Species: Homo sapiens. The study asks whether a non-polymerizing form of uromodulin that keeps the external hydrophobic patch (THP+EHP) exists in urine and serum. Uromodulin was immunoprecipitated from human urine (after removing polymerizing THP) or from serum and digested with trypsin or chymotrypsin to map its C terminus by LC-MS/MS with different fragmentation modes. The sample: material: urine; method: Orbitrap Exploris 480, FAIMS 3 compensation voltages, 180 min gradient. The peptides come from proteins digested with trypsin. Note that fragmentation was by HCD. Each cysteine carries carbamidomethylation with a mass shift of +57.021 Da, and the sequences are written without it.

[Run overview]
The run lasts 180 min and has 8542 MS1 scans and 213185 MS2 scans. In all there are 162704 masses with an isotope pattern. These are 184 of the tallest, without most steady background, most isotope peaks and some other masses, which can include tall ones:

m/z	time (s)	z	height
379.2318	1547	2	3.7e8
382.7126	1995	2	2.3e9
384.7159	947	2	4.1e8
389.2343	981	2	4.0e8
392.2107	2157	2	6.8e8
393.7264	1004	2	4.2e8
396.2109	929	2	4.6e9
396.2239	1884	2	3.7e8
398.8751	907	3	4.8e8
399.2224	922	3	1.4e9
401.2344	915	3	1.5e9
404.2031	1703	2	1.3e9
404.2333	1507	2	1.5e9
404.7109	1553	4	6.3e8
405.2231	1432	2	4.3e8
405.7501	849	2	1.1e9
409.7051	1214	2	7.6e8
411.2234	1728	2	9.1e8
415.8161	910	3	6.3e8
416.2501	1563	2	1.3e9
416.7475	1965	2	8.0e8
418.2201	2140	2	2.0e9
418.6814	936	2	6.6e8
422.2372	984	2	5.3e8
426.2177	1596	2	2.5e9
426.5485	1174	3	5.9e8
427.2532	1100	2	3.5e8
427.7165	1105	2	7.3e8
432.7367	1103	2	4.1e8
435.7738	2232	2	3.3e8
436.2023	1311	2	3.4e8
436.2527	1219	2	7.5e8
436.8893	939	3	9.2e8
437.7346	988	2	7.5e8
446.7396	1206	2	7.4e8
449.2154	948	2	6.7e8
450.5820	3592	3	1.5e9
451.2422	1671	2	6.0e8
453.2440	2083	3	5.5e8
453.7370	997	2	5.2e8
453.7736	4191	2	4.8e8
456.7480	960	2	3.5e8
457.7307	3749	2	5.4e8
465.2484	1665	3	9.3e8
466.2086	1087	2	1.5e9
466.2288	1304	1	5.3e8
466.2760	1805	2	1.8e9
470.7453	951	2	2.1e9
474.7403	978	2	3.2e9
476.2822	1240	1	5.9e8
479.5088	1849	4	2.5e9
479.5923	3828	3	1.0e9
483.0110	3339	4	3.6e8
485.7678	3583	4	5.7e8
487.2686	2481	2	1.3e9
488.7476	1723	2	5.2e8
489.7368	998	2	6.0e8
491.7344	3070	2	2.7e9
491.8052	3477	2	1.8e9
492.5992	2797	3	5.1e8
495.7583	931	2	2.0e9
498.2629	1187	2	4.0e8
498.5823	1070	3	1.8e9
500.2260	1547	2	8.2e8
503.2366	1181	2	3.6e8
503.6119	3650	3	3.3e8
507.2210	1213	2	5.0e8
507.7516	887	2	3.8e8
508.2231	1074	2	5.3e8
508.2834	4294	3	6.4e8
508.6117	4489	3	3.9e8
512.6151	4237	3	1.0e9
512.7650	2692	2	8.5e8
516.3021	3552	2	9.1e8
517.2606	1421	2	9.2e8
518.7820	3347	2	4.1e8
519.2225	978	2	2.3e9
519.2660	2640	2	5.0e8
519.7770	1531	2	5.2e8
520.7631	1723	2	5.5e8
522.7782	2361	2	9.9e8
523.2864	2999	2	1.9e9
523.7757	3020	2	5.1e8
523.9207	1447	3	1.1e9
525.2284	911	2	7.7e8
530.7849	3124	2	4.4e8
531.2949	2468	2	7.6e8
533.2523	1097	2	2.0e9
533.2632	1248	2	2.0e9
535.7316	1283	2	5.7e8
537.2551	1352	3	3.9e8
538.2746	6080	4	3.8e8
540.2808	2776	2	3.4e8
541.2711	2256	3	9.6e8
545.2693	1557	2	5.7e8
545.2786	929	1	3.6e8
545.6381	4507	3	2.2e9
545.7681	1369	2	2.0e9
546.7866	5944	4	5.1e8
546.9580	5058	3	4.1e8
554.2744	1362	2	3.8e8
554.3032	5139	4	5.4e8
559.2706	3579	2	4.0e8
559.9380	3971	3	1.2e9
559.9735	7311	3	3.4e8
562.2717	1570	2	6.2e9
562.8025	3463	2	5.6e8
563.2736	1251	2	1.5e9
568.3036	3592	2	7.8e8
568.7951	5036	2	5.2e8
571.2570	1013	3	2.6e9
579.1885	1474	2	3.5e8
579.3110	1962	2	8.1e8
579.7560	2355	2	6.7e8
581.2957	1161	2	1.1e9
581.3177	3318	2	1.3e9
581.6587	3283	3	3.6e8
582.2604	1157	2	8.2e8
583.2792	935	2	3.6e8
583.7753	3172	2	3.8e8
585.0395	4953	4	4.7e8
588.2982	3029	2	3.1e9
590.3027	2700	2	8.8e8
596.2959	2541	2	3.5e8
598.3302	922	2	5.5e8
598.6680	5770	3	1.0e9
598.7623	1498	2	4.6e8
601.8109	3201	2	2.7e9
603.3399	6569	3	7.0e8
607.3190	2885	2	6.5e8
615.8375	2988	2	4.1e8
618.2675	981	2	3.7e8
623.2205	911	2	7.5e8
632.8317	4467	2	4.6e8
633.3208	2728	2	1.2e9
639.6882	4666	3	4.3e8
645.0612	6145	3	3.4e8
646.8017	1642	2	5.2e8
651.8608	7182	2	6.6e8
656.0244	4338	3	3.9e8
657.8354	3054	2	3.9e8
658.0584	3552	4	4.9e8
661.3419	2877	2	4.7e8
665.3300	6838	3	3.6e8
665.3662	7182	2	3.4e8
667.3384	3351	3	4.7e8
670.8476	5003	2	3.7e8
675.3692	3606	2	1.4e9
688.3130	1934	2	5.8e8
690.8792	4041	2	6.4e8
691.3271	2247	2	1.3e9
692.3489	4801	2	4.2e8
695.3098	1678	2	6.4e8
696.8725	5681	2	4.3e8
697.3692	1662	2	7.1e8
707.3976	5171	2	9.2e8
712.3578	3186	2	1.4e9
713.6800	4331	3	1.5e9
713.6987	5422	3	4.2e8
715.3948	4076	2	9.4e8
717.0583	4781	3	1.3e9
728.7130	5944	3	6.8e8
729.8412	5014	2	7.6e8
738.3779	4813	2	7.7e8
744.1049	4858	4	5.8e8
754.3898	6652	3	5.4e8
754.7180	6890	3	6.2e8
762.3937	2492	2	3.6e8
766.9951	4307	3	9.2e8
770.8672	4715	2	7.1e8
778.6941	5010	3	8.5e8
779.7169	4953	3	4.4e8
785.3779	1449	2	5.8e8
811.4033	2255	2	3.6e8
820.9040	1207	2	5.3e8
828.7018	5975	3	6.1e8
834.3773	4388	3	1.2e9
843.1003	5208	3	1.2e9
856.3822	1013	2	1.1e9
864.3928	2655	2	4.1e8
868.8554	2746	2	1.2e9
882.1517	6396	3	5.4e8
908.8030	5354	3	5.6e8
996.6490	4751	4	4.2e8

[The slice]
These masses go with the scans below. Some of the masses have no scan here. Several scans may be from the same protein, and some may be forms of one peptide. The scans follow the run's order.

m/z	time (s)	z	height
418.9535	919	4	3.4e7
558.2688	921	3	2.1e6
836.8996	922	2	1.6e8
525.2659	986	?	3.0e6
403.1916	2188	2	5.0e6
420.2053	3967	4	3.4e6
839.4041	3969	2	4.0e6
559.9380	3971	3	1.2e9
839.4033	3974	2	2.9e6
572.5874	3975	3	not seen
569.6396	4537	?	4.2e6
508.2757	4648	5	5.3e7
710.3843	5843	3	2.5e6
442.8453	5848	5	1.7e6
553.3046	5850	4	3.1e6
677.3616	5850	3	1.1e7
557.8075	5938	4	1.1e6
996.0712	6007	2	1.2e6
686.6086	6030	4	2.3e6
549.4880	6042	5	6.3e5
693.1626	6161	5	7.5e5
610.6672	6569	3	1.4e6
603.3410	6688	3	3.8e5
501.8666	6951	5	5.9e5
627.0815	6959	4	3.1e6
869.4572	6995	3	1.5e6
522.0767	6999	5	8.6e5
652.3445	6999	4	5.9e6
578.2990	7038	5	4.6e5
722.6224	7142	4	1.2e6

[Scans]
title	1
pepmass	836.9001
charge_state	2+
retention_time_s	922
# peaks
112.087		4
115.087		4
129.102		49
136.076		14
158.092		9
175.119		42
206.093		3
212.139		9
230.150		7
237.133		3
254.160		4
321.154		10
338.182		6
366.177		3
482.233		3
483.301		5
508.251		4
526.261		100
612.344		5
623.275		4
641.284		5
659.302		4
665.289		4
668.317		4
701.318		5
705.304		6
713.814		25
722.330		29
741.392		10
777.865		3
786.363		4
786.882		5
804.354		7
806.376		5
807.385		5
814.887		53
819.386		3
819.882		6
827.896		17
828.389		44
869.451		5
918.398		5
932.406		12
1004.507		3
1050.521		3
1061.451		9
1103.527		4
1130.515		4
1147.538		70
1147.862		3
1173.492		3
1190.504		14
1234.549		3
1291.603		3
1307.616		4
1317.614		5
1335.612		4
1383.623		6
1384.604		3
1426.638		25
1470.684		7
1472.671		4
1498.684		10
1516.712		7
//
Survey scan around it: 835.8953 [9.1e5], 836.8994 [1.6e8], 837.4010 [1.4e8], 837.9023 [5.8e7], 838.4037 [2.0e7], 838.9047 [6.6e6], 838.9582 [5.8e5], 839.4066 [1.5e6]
Annotation:
  175.119 y1
  338.182 y2
  526.261 y4
  641.284 y5
  804.354 y6
  932.406 y7
  1061.451 y8
  1190.504 y9
  722.330 y11^2
  786.363 y12^2
  230.150 b2
  483.301 b4
  612.344 b5
  741.392 b6
  869.451 b7
  1147.538 b9
  1234.549 b10
  1335.612 b11
  668.317 b11^2
  1498.684 b12
  158.092 y1-17
  321.154 y2-17
  508.251 y4-18
  623.275 y5-18
  1173.492 y9-17
  665.289 y10-17^2
  1426.638 y11-17
  713.814 y11-17^2
  777.865 y12-17^2
  212.139 b2-18
  1130.515 b9-17
  1317.614 b11-18
  659.302 b11-18^2
  1307.616 a11
  1470.684 a12
  827.896 precursor-18^2
  828.389 precursor-17^2
  254.160 int(PR)
  112.087 Imm-R-17
  136.076 Imm-Y
Proposed sequence: TKPREEQYN[Deamidated]STYR - 99%

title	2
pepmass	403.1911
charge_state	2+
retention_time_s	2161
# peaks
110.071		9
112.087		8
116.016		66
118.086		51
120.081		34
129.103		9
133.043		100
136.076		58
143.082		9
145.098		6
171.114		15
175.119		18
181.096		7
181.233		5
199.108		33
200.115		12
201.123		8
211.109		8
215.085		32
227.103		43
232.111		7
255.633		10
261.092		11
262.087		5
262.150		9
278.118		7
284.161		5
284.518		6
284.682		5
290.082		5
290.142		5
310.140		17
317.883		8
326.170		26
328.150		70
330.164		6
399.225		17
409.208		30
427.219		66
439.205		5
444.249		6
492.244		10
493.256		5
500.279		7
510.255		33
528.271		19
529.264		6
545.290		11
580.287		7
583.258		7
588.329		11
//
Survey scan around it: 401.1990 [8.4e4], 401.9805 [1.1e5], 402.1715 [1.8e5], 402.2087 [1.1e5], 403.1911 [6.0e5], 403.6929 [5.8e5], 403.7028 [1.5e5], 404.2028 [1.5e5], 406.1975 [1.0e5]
Annotation:
  118.086 y1
  278.118 y2
  199.108 b2
  328.150 b3
  427.219 b4
  528.271 b5
  181.096 b2-18
  310.140 b3-18
  409.208 b4-18
  510.255 b5-18
  171.114 a2
  399.225 a4
  326.170 int(PEV)
  330.164 int(EVT)
  133.043 Imm-C(cam)
Proposed sequence: TPEVTCV - 95%

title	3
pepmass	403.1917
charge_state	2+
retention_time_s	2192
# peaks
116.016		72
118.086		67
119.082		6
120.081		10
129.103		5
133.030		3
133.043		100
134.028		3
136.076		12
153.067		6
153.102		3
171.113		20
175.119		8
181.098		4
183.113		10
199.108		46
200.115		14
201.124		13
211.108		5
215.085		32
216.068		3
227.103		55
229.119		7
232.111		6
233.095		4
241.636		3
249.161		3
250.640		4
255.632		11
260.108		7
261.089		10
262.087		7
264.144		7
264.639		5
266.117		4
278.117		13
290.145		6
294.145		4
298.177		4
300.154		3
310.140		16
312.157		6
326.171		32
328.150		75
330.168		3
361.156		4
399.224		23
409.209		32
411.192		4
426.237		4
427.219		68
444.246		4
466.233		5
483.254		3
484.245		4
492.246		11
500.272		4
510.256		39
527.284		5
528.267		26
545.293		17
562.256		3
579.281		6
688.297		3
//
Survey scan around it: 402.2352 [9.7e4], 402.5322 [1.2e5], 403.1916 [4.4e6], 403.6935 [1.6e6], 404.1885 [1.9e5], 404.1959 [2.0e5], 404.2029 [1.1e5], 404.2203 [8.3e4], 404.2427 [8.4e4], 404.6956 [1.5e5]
The same precursor as scan 2. The peaks in common include that scan's b2, b3, b4, b5, y1 and y2.
Annotation:
  118.086 y1
  278.117 y2
  199.108 b2
  328.150 b3
  427.219 b4
  528.267 b5
  688.297 b6
  260.108 y2-18
  361.156 y3-18
  181.098 b2-18
  310.140 b3-18
  409.209 b4-18
  510.256 b5-18
  171.113 a2
  300.154 a3
  399.224 a4
  500.272 a5
  183.113 int(VT-18)
  201.124 int(VT)
  211.108 int(EV-18)
  227.103 int(PE)
  229.119 int(EV)
  262.087 int(TC)
  312.157 int(EVT-18)
  326.171 int(PEV)
  330.168 int(EVT)
  133.043 Imm-C(cam)
Proposed sequence: TPEVTCV - 95%

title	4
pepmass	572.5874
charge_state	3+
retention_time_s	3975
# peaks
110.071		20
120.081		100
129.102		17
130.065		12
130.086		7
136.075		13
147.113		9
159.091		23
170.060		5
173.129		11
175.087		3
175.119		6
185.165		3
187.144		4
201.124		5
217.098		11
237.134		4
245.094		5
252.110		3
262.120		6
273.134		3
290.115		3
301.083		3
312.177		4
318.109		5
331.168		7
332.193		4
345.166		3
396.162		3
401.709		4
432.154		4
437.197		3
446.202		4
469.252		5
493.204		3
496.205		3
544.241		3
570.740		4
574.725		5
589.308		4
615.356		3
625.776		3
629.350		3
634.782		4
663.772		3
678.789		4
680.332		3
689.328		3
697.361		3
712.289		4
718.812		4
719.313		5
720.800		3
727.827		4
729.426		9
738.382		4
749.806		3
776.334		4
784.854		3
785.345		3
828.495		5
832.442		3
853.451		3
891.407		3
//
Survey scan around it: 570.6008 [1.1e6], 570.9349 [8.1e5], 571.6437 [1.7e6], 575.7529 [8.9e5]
Annotation:
  147.113 y1
  332.193 y3
  469.252 y4
  697.361 y6
  853.451 y8
  634.782 y11^2
  727.827 y12^2
  262.120 b2
  749.806 b12^2
  129.102 y1-18
  130.086 y1-17
  201.124 y2-17
  680.332 y6-17
  544.241 y10-18^2
  625.776 y11-18^2
  718.812 y12-18^2
  719.313 y12-17^2
  245.094 b2-17
  237.134 int(VH)
  252.110 int(HN)
  110.071 Imm-H
  120.081 Imm-F
  136.075 Imm-Y
  159.091 Imm-W
Proposed sequence: FNWYVDGVEVHNAK and a calcium ion in place of two protons (+37.947 Da), position not fixed by the fragments - 90%

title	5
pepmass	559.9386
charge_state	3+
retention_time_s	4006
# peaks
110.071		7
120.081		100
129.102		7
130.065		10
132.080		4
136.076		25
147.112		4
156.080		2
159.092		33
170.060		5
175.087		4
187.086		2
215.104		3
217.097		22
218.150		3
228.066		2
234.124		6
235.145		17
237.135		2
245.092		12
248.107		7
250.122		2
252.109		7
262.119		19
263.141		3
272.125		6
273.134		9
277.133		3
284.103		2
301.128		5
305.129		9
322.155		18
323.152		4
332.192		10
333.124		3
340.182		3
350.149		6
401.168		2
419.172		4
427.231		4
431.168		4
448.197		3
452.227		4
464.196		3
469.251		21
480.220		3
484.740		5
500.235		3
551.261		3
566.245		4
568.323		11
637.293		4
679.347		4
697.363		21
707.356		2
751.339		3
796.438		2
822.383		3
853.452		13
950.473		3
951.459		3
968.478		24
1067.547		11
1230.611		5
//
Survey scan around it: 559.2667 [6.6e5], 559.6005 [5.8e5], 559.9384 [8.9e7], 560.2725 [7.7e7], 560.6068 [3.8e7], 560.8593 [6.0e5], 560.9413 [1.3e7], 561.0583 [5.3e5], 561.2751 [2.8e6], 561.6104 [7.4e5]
Compared with scan 4, this peptide measures about 37.95 Da lighter. The peaks in common include that scan's b2, y1, y3, y4, y6 and y8.
Annotation:
  147.112 y1
  218.150 y2
  332.192 y3
  469.251 y4
  568.323 y5
  697.363 y6
  796.438 y7
  853.452 y8
  427.231 y8^2
  968.478 y9
  484.740 y9^2
  1067.547 y10
  1230.611 y11
  262.119 b2
  448.197 b3
  129.102 y1-18
  452.227 y4-17
  679.347 y6-18
  340.182 y6-18^2
  950.473 y9-18
  951.459 y9-17
  245.092 b2-17
  431.168 b3-17
  234.124 a2
  215.104 int(VD)
  235.145 int(YV-28)
  237.135 int(VH)
  252.109 int(HN)
  263.141 int(YV)
  272.125 int(VDG)
  273.134 int(NW-28)
  301.128 int(NW)
  322.155 int(WY-28)
  350.149 int(WY)
  401.168 int(DGVE)
  480.220 int(EVHN)
  110.071 Imm-H
  120.081 Imm-F
  136.076 Imm-Y
  159.092 Imm-W
Proposed sequence: FNWYVDGVEVHNAK - 99%

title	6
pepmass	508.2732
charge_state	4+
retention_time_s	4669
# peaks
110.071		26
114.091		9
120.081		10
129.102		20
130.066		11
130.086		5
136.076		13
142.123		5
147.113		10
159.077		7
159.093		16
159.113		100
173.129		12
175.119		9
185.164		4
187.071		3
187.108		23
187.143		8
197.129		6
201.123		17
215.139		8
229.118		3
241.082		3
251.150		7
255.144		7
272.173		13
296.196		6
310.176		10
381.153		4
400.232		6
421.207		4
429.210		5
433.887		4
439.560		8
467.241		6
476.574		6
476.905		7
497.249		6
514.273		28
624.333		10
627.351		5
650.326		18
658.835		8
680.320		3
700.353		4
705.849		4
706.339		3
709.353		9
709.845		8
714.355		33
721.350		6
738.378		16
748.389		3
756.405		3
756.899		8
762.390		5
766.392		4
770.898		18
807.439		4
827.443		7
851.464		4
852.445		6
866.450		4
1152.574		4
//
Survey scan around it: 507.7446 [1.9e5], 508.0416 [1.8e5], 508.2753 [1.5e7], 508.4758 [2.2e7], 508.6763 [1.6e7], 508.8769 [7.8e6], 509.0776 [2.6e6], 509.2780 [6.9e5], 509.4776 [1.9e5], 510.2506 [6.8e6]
Annotation:
  147.113 y1
  310.176 y2
  624.333 y5
  738.378 y6
  851.464 y7
  1152.574 y9
  709.353 y11^2
  187.108 b2
  129.102 y1-18
  130.086 y1-17
  421.207 y3-18
  721.350 y6-17
  852.445 b15-17^2
  159.113 a2
  173.129 int(TV-28)
  187.143 int(LT-28)
  197.129 int(LT-18)
  201.123 int(TV)
  215.139 int(LT)
  251.150 int(LH)
  381.153 int(HQD)
  429.210 int(NGKE)
  110.071 Imm-H
  136.076 Imm-Y
  159.093 Imm-W
Proposed sequence: SVLTVLHQDWLNGKEYK - 99%

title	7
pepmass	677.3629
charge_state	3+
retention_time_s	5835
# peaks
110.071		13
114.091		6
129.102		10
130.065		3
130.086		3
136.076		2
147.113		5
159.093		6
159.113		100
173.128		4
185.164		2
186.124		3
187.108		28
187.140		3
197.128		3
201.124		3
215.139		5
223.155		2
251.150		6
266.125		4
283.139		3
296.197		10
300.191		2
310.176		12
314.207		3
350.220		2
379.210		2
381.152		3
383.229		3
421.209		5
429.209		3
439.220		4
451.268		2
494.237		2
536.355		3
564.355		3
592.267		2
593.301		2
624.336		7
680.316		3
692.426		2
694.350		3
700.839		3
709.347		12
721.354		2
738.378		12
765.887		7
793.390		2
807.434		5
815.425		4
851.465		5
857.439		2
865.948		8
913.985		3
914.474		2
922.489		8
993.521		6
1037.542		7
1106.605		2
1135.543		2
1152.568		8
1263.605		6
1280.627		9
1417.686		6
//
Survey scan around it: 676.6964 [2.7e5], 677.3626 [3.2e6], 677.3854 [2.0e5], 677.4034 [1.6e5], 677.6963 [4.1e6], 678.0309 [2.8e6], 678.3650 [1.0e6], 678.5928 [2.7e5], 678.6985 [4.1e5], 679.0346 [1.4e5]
Same neutral mass as scan 6, at another charge, but 19 min later. The peaks in common include that scan's b2, y1, y2, y5, y6, y7, y9 and y11^2.
Annotation:
  147.113 y1
  310.176 y2
  439.220 y3
  624.336 y5
  738.378 y6
  851.465 y7
  1037.542 y8
  1152.568 y9
  1280.627 y10
  1417.686 y11
  709.347 y11^2
  765.887 y12^2
  815.425 y13^2
  865.948 y14^2
  922.489 y15^2
  187.108 b2
  300.191 b3
  129.102 y1-18
  130.086 y1-17
  421.209 y3-18
  721.354 y6-17
  1135.543 y9-17
  1263.605 y10-17
  700.839 y11-17^2
  857.439 y14-17^2
  383.229 b4-18
  159.113 a2
  173.128 int(TV-28)
  186.124 int(GK)
  197.128 int(LT-18)
  201.124 int(TV)
  215.139 int(LT)
  223.155 int(LH-28)
  251.150 int(LH)
  266.125 int(HQ)
  296.197 int(VLT-18)
  314.207 int(VLT)
  350.220 int(VLH)
  379.210 int(LHQ)
  381.152 int(HQD)
  429.209 int(NGKE)
  451.268 int(TVLH)
  494.237 int(LHQD)
  110.071 Imm-H
  136.076 Imm-Y
  159.093 Imm-W
Proposed sequence: SVLTVLHQDWLNGKEYK - 99%

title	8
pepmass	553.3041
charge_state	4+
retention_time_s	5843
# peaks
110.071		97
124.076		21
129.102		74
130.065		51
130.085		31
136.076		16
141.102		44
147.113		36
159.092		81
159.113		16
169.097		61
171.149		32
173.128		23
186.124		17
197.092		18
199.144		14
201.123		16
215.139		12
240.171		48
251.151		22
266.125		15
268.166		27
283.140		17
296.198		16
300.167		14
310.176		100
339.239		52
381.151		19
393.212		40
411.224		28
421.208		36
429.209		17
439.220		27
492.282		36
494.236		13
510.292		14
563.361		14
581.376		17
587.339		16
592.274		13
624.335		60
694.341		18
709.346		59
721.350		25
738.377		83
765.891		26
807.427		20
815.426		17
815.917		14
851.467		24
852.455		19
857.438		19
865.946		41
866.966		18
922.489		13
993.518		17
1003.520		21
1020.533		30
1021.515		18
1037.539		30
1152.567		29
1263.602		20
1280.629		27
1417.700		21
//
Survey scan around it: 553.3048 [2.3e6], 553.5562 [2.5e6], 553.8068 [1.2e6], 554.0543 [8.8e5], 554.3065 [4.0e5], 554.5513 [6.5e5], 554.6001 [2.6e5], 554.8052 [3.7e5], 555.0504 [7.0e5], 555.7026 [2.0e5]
Compared with scan 7, this peptide measures about 180.12 Da heavier. The two peak together, so the shorter may have broken off the longer in the ion source. Shared peaks include that scan's y8, y9, y10, y11^2, y12^2, y13^2, y14^2 and y15^2.
Annotation:
  147.113 y1
  310.176 y2
  439.220 y3
  624.335 y5
  738.377 y6
  851.467 y7
  1037.539 y8
  1152.567 y9
  1280.629 y10
  709.346 y11^2
  765.891 y12^2
  815.426 y13^2
  865.946 y14^2
  922.489 y15^2
  199.144 b2
  268.166 b3
  587.339 b11^2
  129.102 y1-18
  130.085 y1-17
  421.208 y3-18
  721.350 y6-17
  1263.602 y10-17
  857.438 y14-17^2
  563.361 b6-18
  171.149 a2
  240.171 a3
  141.102 int(VS[Dehydrated]-28)
  169.097 int(VS[Dehydrated])
  173.128 int(TV-28)
  186.124 int(GK)
  201.123 int(TV)
  215.139 int(LT)
  251.151 int(LH)
  266.125 int(HQ)
  300.167 int(NGK)
  381.151 int(HQD)
  429.209 int(NGKE)
  494.236 int(LHQD)
  110.071 Imm-H
  136.076 Imm-Y
  159.092 Imm-W
Proposed sequence: VVS[Dehydrated]VLTVLHQDWLNGKEYK - 85%

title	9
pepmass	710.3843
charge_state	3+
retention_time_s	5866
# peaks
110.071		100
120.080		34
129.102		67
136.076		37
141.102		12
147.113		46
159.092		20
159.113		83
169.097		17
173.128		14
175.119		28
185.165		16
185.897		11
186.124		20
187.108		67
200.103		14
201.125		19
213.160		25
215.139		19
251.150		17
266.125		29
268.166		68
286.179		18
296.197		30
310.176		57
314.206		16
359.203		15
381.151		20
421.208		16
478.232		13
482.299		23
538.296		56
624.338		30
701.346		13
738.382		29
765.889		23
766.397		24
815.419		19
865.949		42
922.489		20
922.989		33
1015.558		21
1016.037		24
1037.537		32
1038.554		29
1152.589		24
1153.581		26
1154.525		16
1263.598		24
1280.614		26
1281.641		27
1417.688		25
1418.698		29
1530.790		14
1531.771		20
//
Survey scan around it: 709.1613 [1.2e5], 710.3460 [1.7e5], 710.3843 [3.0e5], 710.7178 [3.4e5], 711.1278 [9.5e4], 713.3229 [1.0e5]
Compared with scan 7, the neutral mass is about 99.06 Da heavier. Recurring here: scan 7's y8, y9, y10, y11, y12^2, y13^2, y14^2 and y15^2. Shifted by that mass: that scan's b2 to 286.179 (b3 here).
Annotation:
  147.113 y1
  310.176 y2
  624.338 y5
  738.382 y6
  1037.537 y8
  1152.589 y9
  1280.614 y10
  1417.688 y11
  1530.790 y12
  765.889 y12^2
  815.419 y13^2
  865.949 y14^2
  922.489 y15^2
  1015.558 y17^2
  187.108 b2
  286.179 b3
  129.102 y1-18
  421.208 y3-18
  1263.598 y10-17
  169.097 b2-18
  268.166 b3-18
  482.299 b5-18
  538.296 b10-17^2
  159.113 a2
  173.128 int(TV-28)
  185.165 int(VL-28)
  186.124 int(GK)
  201.125 int(TV)
  213.160 int(VL)
  215.139 int(LT)
  251.150 int(LH)
  266.125 int(HQ)
  296.197 int(VLT-18)
  314.206 int(VLT)
  381.151 int(HQD)
  478.232 int(GKEY)
  110.071 Imm-H
  136.076 Imm-Y
  159.092 Imm-W
  766.397 y12^2+i
  922.989 y15^2+i
  1418.698 y11+i
Proposed sequence: VSVLTVLHQDWLNGKEYK - 99%

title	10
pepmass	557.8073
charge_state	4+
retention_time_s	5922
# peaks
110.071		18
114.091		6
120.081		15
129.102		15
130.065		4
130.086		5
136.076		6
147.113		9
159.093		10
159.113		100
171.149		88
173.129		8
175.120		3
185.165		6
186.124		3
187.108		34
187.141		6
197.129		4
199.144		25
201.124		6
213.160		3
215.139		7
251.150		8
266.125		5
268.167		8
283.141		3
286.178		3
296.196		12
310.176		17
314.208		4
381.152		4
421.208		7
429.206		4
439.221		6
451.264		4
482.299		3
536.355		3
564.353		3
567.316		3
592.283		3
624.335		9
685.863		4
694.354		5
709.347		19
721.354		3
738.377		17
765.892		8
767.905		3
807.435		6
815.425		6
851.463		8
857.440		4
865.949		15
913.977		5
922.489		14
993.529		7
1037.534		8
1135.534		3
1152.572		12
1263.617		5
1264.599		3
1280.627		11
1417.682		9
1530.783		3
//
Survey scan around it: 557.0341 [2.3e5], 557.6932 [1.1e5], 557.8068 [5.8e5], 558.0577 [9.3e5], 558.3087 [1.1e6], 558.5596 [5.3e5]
Relative to scan 8, this peptide measures about 18.01 Da heavier. Shared peaks include that scan's y8, y9, y10, y11^2, y12^2, y13^2, y14^2 and y15^2. Shifted by that mass: scan 8's b3 to 286.178.
Annotation:
  147.113 y1
  310.176 y2
  439.221 y3
  567.316 y4
  624.335 y5
  738.377 y6
  851.463 y7
  1037.534 y8
  1152.572 y9
  1280.627 y10
  1417.682 y11
  709.347 y11^2
  1530.783 y12
  765.892 y12^2
  815.425 y13^2
  865.949 y14^2
  922.489 y15^2
  199.144 b2
  286.178 b3
  129.102 y1-18
  130.086 y1-17
  421.208 y3-18
  721.354 y6-17
  1135.534 y9-17
  1263.617 y10-17
  857.440 y14-17^2
  913.977 y15-17^2
  268.167 b3-18
  171.149 a2
  159.113 int(VS-28)
  173.129 int(TV-28)
  185.165 int(VL-28)
  186.124 int(GK)
  187.108 int(VS)
  197.129 int(LT-18)
  201.124 int(TV)
  213.160 int(VL)
  215.139 int(LT)
  251.150 int(LH)
  266.125 int(HQ)
  296.196 int(VLT-18)
  314.208 int(VLT)
  381.152 int(HQD)
  429.206 int(NGKE)
  451.264 int(TVLH)
  110.071 Imm-H
  136.076 Imm-Y
  159.093 Imm-W
Proposed sequence: VVSVLTVLHQDWLNGKEYK - 99%

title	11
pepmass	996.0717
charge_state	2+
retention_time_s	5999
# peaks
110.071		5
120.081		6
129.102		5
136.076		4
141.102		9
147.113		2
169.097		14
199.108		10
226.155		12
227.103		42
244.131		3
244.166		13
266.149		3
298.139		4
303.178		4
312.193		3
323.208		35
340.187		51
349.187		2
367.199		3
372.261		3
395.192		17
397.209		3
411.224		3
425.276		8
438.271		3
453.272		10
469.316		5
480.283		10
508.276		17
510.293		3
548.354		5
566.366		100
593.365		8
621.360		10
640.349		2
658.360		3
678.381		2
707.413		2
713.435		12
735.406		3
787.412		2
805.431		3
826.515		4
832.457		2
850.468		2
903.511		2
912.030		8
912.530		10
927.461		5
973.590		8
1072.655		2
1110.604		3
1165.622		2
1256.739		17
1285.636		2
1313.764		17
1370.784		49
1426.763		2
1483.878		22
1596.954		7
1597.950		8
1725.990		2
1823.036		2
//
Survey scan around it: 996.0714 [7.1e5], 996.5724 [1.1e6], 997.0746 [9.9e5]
Annotation:
  147.113 y1
  244.166 y2
  372.261 y3
  469.316 y4
  566.366 y5
  713.435 y6
  826.515 y7
  973.590 y8
  1072.655 y9
  1256.739 y11
  1313.764 y12
  1370.784 y13
  1483.878 y14
  1596.954 y15
  1725.990 y16
  1823.036 y17
  912.030 y17^2
  169.097 b2
  266.149 b3
  395.192 b4
  508.276 b5
  621.360 b6
  678.381 b7
  735.406 b8
  832.457 b9
  1165.622 b12
  129.102 y1-18
  226.155 y2-18
  903.511 y17-17^2
  141.102 a2
  367.199 a4
  480.283 a5
  593.365 a6
  707.413 a8
  199.108 int(PE-28)
  227.103 int(PE)
  298.139 int(APE)
  323.208 int(PPK)
  340.187 int(PEL)
  411.224 int(APEL)
  453.272 int(PELL)
  510.293 int(PELLG)
  120.081 Imm-F
  912.530 y17^2+i
  1597.950 y15+i
Proposed sequence: PAPELLGGPSVFLFPPKPK - 99%

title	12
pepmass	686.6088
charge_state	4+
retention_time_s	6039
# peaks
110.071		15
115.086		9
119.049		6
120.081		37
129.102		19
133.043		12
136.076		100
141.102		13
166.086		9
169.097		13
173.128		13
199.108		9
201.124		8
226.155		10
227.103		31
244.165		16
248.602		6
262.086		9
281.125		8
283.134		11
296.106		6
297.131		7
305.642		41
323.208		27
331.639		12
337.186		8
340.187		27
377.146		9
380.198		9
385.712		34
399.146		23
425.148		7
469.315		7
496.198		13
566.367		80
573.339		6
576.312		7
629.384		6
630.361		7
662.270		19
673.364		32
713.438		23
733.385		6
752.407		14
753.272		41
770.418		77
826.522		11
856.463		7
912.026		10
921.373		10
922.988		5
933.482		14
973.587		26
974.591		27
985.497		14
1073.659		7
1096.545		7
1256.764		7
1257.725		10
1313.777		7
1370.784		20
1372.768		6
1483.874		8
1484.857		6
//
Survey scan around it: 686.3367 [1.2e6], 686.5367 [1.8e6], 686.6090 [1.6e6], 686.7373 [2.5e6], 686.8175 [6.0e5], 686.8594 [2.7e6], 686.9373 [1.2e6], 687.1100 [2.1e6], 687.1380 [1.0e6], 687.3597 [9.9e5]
Compared with scan 11, the neutral mass is about 752.28 Da heavier. Shared peaks include scan 11's y5, y6, y7, y8, y12, y13, y14 and y17^2. Moved by the same mass: that scan's b2 to 921.373 (b8 here).
Annotation:
  244.165 y2
  469.315 y4
  566.367 y5
  713.438 y6
  826.522 y7
  973.587 y8
  1313.777 y12
  1370.784 y13
  1483.874 y14
  912.026 y17^2
  399.146 b3
  496.198 b4
  248.602 b4^2
  297.131 b5^2
  753.272 b6
  377.146 b6^2
  921.373 b8
  129.102 y1-18
  226.155 y2-18
  323.208 int(PPK)
  340.187 int(PEL)
  110.071 Imm-H
  120.081 Imm-F
  133.043 Imm-C(cam)
  974.591 y8+i
Proposed sequence: HTCPPCPAPELLGGPSVFLFPPKPK - 99%

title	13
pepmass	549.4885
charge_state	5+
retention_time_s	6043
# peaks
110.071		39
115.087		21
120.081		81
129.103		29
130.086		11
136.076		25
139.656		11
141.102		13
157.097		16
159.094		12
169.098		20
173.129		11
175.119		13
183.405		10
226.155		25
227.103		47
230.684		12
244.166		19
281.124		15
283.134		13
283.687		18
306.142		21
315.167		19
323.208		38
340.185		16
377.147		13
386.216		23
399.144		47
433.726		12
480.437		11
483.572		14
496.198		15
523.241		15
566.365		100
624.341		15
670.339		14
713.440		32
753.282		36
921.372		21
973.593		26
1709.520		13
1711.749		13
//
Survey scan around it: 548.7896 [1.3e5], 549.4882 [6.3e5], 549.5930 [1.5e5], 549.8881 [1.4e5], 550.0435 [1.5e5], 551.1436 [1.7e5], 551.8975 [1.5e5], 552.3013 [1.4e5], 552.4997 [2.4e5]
The same neutral mass as scan 12, in a different charge state and at about the same time. Shared peaks include that scan's b4, b6, b6^2, b8, y2, y5, y6 and y8.
Annotation:
  244.166 y2
  566.365 y5
  283.687 y5^2
  713.440 y6
  973.593 y8
  399.144 b3
  496.198 b4
  753.282 b6
  377.147 b6^2
  921.372 b8
  129.103 y1-18
  130.086 y1-17
  226.155 y2-18
  141.102 int(PA-28)
  169.098 int(PA)
  227.103 int(PE)
  323.208 int(PPK)
  340.185 int(PEL)
  110.071 Imm-H
  120.081 Imm-F
Proposed sequence: HTCPPCPAPELLGGPSVFLFPPKPK - 90%

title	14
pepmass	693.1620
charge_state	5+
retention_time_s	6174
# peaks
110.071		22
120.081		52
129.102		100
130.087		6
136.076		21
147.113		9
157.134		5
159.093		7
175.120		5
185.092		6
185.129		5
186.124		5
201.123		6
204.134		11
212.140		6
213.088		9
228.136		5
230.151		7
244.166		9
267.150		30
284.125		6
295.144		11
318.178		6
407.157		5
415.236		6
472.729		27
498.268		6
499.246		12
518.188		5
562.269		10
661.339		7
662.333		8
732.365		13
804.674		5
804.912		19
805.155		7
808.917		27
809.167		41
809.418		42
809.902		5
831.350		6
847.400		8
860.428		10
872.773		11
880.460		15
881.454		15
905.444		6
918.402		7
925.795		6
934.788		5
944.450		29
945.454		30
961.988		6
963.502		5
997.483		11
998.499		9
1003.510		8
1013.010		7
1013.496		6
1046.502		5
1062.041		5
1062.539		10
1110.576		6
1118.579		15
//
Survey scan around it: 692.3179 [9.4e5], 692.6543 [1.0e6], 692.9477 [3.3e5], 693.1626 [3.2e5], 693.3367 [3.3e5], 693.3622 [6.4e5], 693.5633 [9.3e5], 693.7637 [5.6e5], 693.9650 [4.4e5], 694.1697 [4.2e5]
Annotation:
  147.113 y1
  204.134 y2
  318.178 y3
  732.365 y6
  860.428 y7
  997.483 y8
  499.246 y8^2
  1110.576 y9
  230.151 b2
  129.102 y1-18
  130.087 y1-17
  186.124 y2-18
  212.140 b2-18
  1118.579 b19-17^2
  110.071 Imm-H
  136.076 Imm-Y
  159.093 Imm-W
Proposed sequence: TKPREEQYN[Deamidated]STYRVVSVLTVLHQDWLNGK - 70%; or TKPREEQ[Deamidated]YNSTYRVVSVLTVLHQDWLNGK - 15%

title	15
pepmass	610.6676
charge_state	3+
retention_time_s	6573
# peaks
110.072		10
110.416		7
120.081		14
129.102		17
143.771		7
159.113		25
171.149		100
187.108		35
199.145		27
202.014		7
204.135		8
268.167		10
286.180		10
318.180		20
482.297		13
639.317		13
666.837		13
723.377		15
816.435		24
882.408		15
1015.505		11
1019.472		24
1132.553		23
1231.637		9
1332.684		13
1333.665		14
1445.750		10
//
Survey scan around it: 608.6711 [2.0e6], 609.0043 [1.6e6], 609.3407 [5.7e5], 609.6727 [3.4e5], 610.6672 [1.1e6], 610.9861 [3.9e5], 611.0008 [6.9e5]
Compared with scan 10, the neutral mass is about 398.22 Da lighter. Recurring here: scan 10's b2 and b3. Shifted by that mass, divided by the ion's charge: scan 10's y10 to 882.408 (y7 here), y11 to 1019.472 (y8 here), y12 to 1132.553 (y9 here), y14^2 to 666.837 (y11^2 here), y15^2 to 723.377 (y12^2 here).
Annotation:
  204.135 y2
  318.180 y3
  882.408 y7
  1019.472 y8
  1132.553 y9
  1231.637 y10
  1332.684 y11
  666.837 y11^2
  1445.750 y12
  723.377 y12^2
  816.435 y14^2
  199.145 b2
  286.180 b3
  129.102 y1-18
  187.108 y2-17
  268.167 b3-18
  171.149 a2
  110.072 Imm-H
Proposed sequence: VVSVLTVLHQDWLNGK with a sodium ion in place of a proton (+21.982 Da) (unlocalised) - 90%

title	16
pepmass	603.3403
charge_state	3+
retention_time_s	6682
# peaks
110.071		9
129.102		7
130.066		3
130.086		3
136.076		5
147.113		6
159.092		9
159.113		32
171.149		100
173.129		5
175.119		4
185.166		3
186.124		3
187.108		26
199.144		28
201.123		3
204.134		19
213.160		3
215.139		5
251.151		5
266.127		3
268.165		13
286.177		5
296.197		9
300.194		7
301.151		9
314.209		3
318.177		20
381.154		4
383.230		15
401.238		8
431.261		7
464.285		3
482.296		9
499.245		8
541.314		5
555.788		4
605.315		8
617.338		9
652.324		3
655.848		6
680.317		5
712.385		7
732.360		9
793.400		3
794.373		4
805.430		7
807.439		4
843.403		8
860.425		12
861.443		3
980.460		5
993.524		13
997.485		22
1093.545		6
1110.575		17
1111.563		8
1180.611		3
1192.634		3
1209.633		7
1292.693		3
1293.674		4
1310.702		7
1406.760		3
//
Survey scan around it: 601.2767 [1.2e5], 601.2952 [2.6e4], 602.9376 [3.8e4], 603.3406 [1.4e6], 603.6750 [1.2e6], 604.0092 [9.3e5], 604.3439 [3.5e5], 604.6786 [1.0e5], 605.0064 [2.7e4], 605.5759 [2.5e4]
Relative to scan 15, this peptide measures about 21.98 Da lighter. Recurring here: that scan's b2, b3, y2 and y3. Moved by the same mass: that scan's y7 to 860.425, y8 to 997.485, y9 to 1110.575, y10 to 1209.633, y11 to 1310.702.
Annotation:
  147.113 y1
  204.134 y2
  318.177 y3
  431.261 y4
  617.338 y5
  732.360 y6
  860.425 y7
  997.485 y8
  499.245 y8^2
  1110.575 y9
  555.788 y9^2
  1209.633 y10
  605.315 y10^2
  1310.702 y11
  655.848 y11^2
  712.385 y12^2
  805.430 y14^2
  199.144 b2
  286.177 b3
  129.102 y1-18
  130.086 y1-17
  186.124 y2-18
  187.108 y2-17
  301.151 y3-17
  843.403 y7-17
  980.460 y8-17
  1093.545 y9-17
  1292.693 y11-18
  1293.674 y11-17
  1406.760 y12-17
  268.165 b3-18
  171.149 a2
  173.129 int(TV-28)
  185.166 int(VL-28)
  201.123 int(TV)
  213.160 int(VL)
  215.139 int(LT)
  251.151 int(LH)
  266.127 int(HQ)
  296.197 int(VLT-18)
  300.194 int(SVL)
  314.209 int(VLT)
  381.154 int(HQD)
  401.238 int(SVLT)
  110.071 Imm-H
  159.092 Imm-W
Proposed sequence: VVSVLTVLHQDWLNGK - 99%

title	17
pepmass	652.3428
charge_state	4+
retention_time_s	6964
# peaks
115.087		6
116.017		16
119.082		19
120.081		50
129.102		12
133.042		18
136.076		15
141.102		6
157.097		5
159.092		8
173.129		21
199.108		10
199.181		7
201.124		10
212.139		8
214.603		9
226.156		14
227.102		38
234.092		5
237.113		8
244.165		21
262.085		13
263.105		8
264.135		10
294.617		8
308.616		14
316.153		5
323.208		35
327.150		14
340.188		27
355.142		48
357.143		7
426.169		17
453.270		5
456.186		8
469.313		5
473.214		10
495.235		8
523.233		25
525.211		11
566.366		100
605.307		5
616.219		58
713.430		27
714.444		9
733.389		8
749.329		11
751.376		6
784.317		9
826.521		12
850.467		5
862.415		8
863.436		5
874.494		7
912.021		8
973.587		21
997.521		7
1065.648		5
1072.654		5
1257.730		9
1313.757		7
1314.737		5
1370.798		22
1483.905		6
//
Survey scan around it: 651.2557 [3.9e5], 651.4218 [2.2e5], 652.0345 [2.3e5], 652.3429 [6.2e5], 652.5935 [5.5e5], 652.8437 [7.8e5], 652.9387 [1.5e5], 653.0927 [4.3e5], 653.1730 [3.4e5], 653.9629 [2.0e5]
Against scan 12, this peptide measures about 137.06 Da lighter. The peaks in common include that scan's y4, y5, y6, y7, y8, y12, y13 and y17^2. Shifted by that mass: scan 12's b3 to 262.085 (b2 here), b6 to 616.219 (b5 here), b8 to 784.317 (b7 here).
Annotation:
  244.165 y2
  469.313 y4
  566.366 y5
  713.430 y6
  826.521 y7
  973.587 y8
  1072.654 y9
  1313.757 y12
  1370.798 y13
  912.021 y17^2
  262.085 b2
  456.186 b4
  616.219 b5
  784.317 b7
  129.102 y1-18
  226.156 y2-18
  234.092 a2
  323.208 int(PPK)
  340.188 int(PEL)
  355.142 int(CPP)
  453.270 int(PELL)
  523.233 int(PPCPA)
  120.081 Imm-F
  133.042 Imm-C(cam)
Proposed sequence: TCPPCPAPELLGGPSVFLFPPKPK - 99%

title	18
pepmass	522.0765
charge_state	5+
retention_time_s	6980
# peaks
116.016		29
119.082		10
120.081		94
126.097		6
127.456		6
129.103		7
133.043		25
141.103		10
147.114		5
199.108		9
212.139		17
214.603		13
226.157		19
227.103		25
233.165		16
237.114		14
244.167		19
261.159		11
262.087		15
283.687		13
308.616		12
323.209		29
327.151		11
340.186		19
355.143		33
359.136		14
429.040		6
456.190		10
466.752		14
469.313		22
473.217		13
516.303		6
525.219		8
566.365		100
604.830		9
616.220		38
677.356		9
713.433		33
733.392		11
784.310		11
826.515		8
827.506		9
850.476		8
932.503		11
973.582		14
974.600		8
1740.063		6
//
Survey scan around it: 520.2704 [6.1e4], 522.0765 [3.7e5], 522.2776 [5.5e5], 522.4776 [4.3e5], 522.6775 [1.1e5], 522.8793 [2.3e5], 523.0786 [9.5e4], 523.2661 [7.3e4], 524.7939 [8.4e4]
The same neutral mass as scan 17, in a different charge state and at about the same time. The peaks in common include that scan's b5, b7, y2, y4, y5, y6, y7 and y8.
Annotation:
  147.114 y1
  244.167 y2
  469.313 y4
  566.365 y5
  283.687 y5^2
  713.433 y6
  826.515 y7
  973.582 y8
  262.087 b2
  359.136 b3
  456.190 b4
  616.220 b5
  784.310 b7
  129.103 y1-18
  226.157 y2-18
  199.108 int(PE-28)
  227.103 int(PE)
  233.165 int(FL-28)
  261.159 int(FL)
  323.209 int(PPK)
  340.186 int(PEL)
  355.143 int(CPP)
  120.081 Imm-F
  133.043 Imm-C(cam)
Proposed sequence: TCPPCPAPELLGGPSVFLFPPKPK - 99%

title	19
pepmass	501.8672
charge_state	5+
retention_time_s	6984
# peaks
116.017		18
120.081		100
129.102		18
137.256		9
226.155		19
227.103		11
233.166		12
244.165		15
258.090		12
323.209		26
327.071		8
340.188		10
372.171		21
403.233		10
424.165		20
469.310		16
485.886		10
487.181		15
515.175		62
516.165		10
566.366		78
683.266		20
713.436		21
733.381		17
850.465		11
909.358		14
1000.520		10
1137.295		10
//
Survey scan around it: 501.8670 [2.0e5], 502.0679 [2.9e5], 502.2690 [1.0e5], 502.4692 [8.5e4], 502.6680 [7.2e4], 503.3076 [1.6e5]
Compared with scan 17, the neutral mass is about 101.04 Da lighter. The peaks in common include scan 17's y2, y4, y5 and y6. Shifted by that mass: that scan's b5 to 515.175 (b4 here), b7 to 683.266 (b6 here).
Annotation:
  244.165 y2
  469.310 y4
  566.366 y5
  713.436 y6
  258.090 b2
  515.175 b4
  683.266 b6
  909.358 b8
  129.102 y1-18
  226.155 y2-18
  487.181 a4
  227.103 int(PE)
  323.209 int(PPK)
  340.188 int(PEL)
  120.081 Imm-F
Proposed sequence: CPPCPAPELLGGPSVFLFPPKPK - 90%

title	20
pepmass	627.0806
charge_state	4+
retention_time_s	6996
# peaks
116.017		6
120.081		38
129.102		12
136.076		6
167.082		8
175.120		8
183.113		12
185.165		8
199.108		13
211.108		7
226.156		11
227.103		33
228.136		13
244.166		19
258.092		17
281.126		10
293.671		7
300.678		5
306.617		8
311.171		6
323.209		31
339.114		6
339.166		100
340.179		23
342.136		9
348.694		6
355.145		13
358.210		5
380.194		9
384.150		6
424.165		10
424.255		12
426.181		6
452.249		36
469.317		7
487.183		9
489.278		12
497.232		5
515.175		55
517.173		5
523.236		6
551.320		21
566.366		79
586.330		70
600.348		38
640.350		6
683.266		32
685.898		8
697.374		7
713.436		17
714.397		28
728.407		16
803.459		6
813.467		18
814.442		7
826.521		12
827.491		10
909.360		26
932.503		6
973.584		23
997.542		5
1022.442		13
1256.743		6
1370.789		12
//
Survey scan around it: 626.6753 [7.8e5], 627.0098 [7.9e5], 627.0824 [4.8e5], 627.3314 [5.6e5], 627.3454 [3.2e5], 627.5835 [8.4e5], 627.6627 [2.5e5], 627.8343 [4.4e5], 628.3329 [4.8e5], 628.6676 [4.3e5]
Same neutral mass as scan 19, at another charge and at about the same time. The peaks in common include scan 19's b2, b4, b6, b8, y2, y4, y5 and y6.
Annotation:
  244.166 y2
  469.317 y4
  566.366 y5
  713.436 y6
  826.521 y7
  973.584 y8
  1256.743 y11
  1370.789 y13
  685.898 y13^2
  258.092 b2
  355.145 b3
  515.175 b4
  683.266 b6
  909.360 b8
  1022.442 b9
  129.102 y1-18
  226.156 y2-18
  487.183 a4
  228.136 int(LGG)
  323.209 int(PPK)
  358.210 int(LFP)
  426.181 int(PCPA)
  523.236 int(PPCPA)
  120.081 Imm-F
Proposed sequence: CPPCPAPELLGGPSVFLFPPKPK - 99%

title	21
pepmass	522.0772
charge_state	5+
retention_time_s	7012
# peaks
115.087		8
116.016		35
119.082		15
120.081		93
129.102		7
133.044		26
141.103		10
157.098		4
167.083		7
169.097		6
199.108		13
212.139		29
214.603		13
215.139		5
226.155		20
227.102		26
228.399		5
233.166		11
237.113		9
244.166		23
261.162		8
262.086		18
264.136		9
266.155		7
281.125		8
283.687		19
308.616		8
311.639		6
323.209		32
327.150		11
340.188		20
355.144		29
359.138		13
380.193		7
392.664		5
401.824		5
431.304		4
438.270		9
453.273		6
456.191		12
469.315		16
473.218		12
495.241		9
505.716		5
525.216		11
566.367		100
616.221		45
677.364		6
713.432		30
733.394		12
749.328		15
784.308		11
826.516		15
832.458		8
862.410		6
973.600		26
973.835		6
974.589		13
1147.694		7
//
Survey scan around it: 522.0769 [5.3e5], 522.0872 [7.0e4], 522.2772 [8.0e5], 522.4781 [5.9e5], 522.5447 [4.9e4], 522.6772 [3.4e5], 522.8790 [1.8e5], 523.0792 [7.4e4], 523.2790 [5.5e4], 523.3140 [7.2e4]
The same precursor as scan 18. Recurring here: scan 18's b5, b7, y2, y4, y5, y5^2, y6 and y7.
Annotation:
  244.166 y2
  469.315 y4
  566.367 y5
  283.687 y5^2
  713.432 y6
  826.516 y7
  262.086 b2
  359.138 b3
  456.191 b4
  616.221 b5
  784.308 b7
  129.102 y1-18
  226.155 y2-18
  141.103 int(PA-28)
  169.097 int(PA)
  199.108 int(PE-28)
  227.102 int(PE)
  233.166 int(FL-28)
  261.162 int(FL)
  323.209 int(PPK)
  340.188 int(PEL)
  355.144 int(CPP)
  453.273 int(PELL)
  120.081 Imm-F
  133.044 Imm-C(cam)
Proposed sequence: TCPPCPAPELLGGPSVFLFPPKPK - 90%

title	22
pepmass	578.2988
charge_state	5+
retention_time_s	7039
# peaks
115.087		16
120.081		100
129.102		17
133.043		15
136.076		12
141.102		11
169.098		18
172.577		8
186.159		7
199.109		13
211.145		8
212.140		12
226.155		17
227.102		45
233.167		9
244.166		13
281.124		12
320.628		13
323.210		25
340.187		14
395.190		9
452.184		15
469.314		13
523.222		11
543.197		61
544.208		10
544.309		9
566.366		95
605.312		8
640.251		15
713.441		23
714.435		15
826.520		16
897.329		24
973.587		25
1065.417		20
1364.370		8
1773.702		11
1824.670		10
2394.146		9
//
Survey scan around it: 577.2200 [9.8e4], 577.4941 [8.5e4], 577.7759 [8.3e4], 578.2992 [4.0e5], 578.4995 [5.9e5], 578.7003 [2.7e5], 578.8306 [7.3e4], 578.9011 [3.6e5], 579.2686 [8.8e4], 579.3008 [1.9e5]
Annotation:
  244.166 y2
  469.314 y4
  566.366 y5
  713.441 y6
  826.520 y7
  973.587 y8
  543.197 b4
  640.251 b5
  320.628 b5^2
  897.329 b7
  1065.417 b9
  129.102 y1-18
  226.155 y2-18
  141.102 int(PA-28)
  169.098 int(PA)
  199.109 int(PE-28)
  227.102 int(PE)
  323.210 int(PPK)
  340.187 int(PEL)
  395.190 int(PAPE)
  544.309 int(PSVFL)
  120.081 Imm-F
  133.043 Imm-C(cam)
Proposed sequence: [Carbamyl]-THTCPPCPAPELLGGPSVFLFPPKPK - 40%

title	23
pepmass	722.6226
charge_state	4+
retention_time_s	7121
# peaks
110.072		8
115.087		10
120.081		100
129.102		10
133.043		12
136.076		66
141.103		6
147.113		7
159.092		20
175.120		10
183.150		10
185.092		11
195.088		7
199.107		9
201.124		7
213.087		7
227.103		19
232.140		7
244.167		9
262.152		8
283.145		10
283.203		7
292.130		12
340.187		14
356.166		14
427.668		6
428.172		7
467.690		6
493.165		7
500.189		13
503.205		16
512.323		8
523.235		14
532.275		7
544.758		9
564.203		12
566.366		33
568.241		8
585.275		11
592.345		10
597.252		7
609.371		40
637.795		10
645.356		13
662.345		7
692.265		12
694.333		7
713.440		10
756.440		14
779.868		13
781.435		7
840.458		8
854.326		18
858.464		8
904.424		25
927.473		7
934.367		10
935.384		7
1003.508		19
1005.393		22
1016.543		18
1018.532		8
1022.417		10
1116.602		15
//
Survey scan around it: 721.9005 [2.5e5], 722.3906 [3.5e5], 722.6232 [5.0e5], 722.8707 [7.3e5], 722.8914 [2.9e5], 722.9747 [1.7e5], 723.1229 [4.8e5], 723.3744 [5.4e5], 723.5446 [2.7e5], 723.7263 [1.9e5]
Annotation:
  147.113 y1
  244.167 y2
  512.323 y4
  609.371 y5
  756.440 y6
  500.189 b4
  597.252 b5
  854.326 b7
  427.668 b7^2
  1022.417 b9
  129.102 y1-18
  592.345 y5-17
  340.187 int(PEL)
  523.235 int(PPCPA)
  110.072 Imm-H
  120.081 Imm-F
  133.043 Imm-C(cam)
  428.172 b7^2+i
Proposed sequence: THTCPPCPAPELLGGPSVFLFPPK[Carbamyl]PK - 40%

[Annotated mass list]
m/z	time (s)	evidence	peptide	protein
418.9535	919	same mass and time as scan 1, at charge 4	TKPREEQYN[Deamidated]STYR	Immunoglobulin gamma-1 heavy chain (P0DOX5) (or a close relative)
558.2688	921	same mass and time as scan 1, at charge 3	TKPREEQYN[Deamidated]STYR	Immunoglobulin gamma-1 heavy chain (P0DOX5) (or a close relative)
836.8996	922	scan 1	TKPREEQYN[Deamidated]STYR	Immunoglobulin gamma-1 heavy chain (P0DOX5) (or a close relative)
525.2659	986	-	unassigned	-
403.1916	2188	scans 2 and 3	TPEVTCV	Immunoglobulin gamma-1 heavy chain (P0DOX5) (or a close relative)
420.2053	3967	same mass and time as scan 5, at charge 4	FNWYVDGVEVHNAK	Immunoglobulin gamma-1 heavy chain (P0DOX5) (or a close relative)
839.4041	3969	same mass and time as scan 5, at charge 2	FNWYVDGVEVHNAK	Immunoglobulin gamma-1 heavy chain (P0DOX5) (or a close relative)
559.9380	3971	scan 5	FNWYVDGVEVHNAK	Immunoglobulin gamma-1 heavy chain (P0DOX5) (or a close relative)
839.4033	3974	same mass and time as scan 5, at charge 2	FNWYVDGVEVHNAK	Immunoglobulin gamma-1 heavy chain (P0DOX5) (or a close relative)
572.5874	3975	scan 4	FNWYVDGVEVHNAK, carrying a calcium ion in place of two protons (+37.947 Da) at an undetermined site	Immunoglobulin gamma-1 heavy chain (P0DOX5) (or a close relative)
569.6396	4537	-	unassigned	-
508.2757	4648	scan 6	SVLTVLHQDWLNGKEYK	Immunoglobulin gamma-1 heavy chain (P0DOX5) (or a close relative)
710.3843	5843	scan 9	VSVLTVLHQDWLNGKEYK	Immunoglobulin gamma-1 heavy chain (P0DOX5) (or a close relative)
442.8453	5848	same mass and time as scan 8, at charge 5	VVS[Dehydrated]VLTVLHQDWLNGKEYK	Immunoglobulin gamma-1 heavy chain (P0DOX5) (or a close relative)
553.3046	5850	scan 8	VVS[Dehydrated]VLTVLHQDWLNGKEYK	Immunoglobulin gamma-1 heavy chain (P0DOX5) (or a close relative)
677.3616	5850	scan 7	SVLTVLHQDWLNGKEYK	Immunoglobulin gamma-1 heavy chain (P0DOX5) (or a close relative)
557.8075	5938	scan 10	VVSVLTVLHQDWLNGKEYK	Immunoglobulin gamma-1 heavy chain (P0DOX5) (or a close relative)
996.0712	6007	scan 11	PAPELLGGPSVFLFPPKPK	Immunoglobulin gamma-1 heavy chain (P0DOX5) (or a close relative)
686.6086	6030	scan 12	HTCPPCPAPELLGGPSVFLFPPKPK	Immunoglobulin gamma-1 heavy chain (P0DOX5) (or a close relative)
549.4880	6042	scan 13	HTCPPCPAPELLGGPSVFLFPPKPK	Immunoglobulin gamma-1 heavy chain (P0DOX5) (or a close relative)
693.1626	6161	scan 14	TKPREEQYN[Deamidated]STYRVVSVLTVLHQDWLNGK (uncertain)	Immunoglobulin gamma-1 heavy chain (P0DOX5) (or a close relative)
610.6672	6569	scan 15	VVSVLTVLHQDWLNGK + a sodium ion in place of a proton (+21.982 Da) (site open)	Immunoglobulin gamma-1 heavy chain (P0DOX5) (or a close relative)
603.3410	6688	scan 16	VVSVLTVLHQDWLNGK	Immunoglobulin gamma-1 heavy chain (P0DOX5) (or a close relative)
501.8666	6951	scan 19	CPPCPAPELLGGPSVFLFPPKPK	Immunoglobulin gamma-1 heavy chain (P0DOX5) (or a close relative)
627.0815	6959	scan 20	CPPCPAPELLGGPSVFLFPPKPK	Immunoglobulin gamma-1 heavy chain (P0DOX5) (or a close relative)
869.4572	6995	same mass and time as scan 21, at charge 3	TCPPCPAPELLGGPSVFLFPPKPK	Immunoglobulin gamma-1 heavy chain (P0DOX5) (or a close relative)
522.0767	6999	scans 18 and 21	TCPPCPAPELLGGPSVFLFPPKPK	Immunoglobulin gamma-1 heavy chain (P0DOX5) (or a close relative)
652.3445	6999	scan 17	TCPPCPAPELLGGPSVFLFPPKPK	Immunoglobulin gamma-1 heavy chain (P0DOX5) (or a close relative)
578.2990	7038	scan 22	[Carbamyl]-THTCPPCPAPELLGGPSVFLFPPKPK (only a guess)	Immunoglobulin gamma-1 heavy chain (P0DOX5) (or a close relative), if the peptide is right
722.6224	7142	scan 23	THTCPPCPAPELLGGPSVFLFPPK[Carbamyl]PK (only a guess)	Immunoglobulin gamma-1 heavy chain (P0DOX5) (or a close relative), if the peptide is right

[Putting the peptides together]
- Scans 1, 2, 3, 4, 5, 6, 7, 8, 9, 10, 11, 12, 13, 14, 15, 16, 17, 18, 19, 20 and 21: 12 peptides of Immunoglobulin gamma-1 heavy chain (P0DOX5). These scans cover residues 226-250, 258-264 and 277-322 of its 449 residues. Each could also come from a close relative. Scans 22 and 23 may belong here too.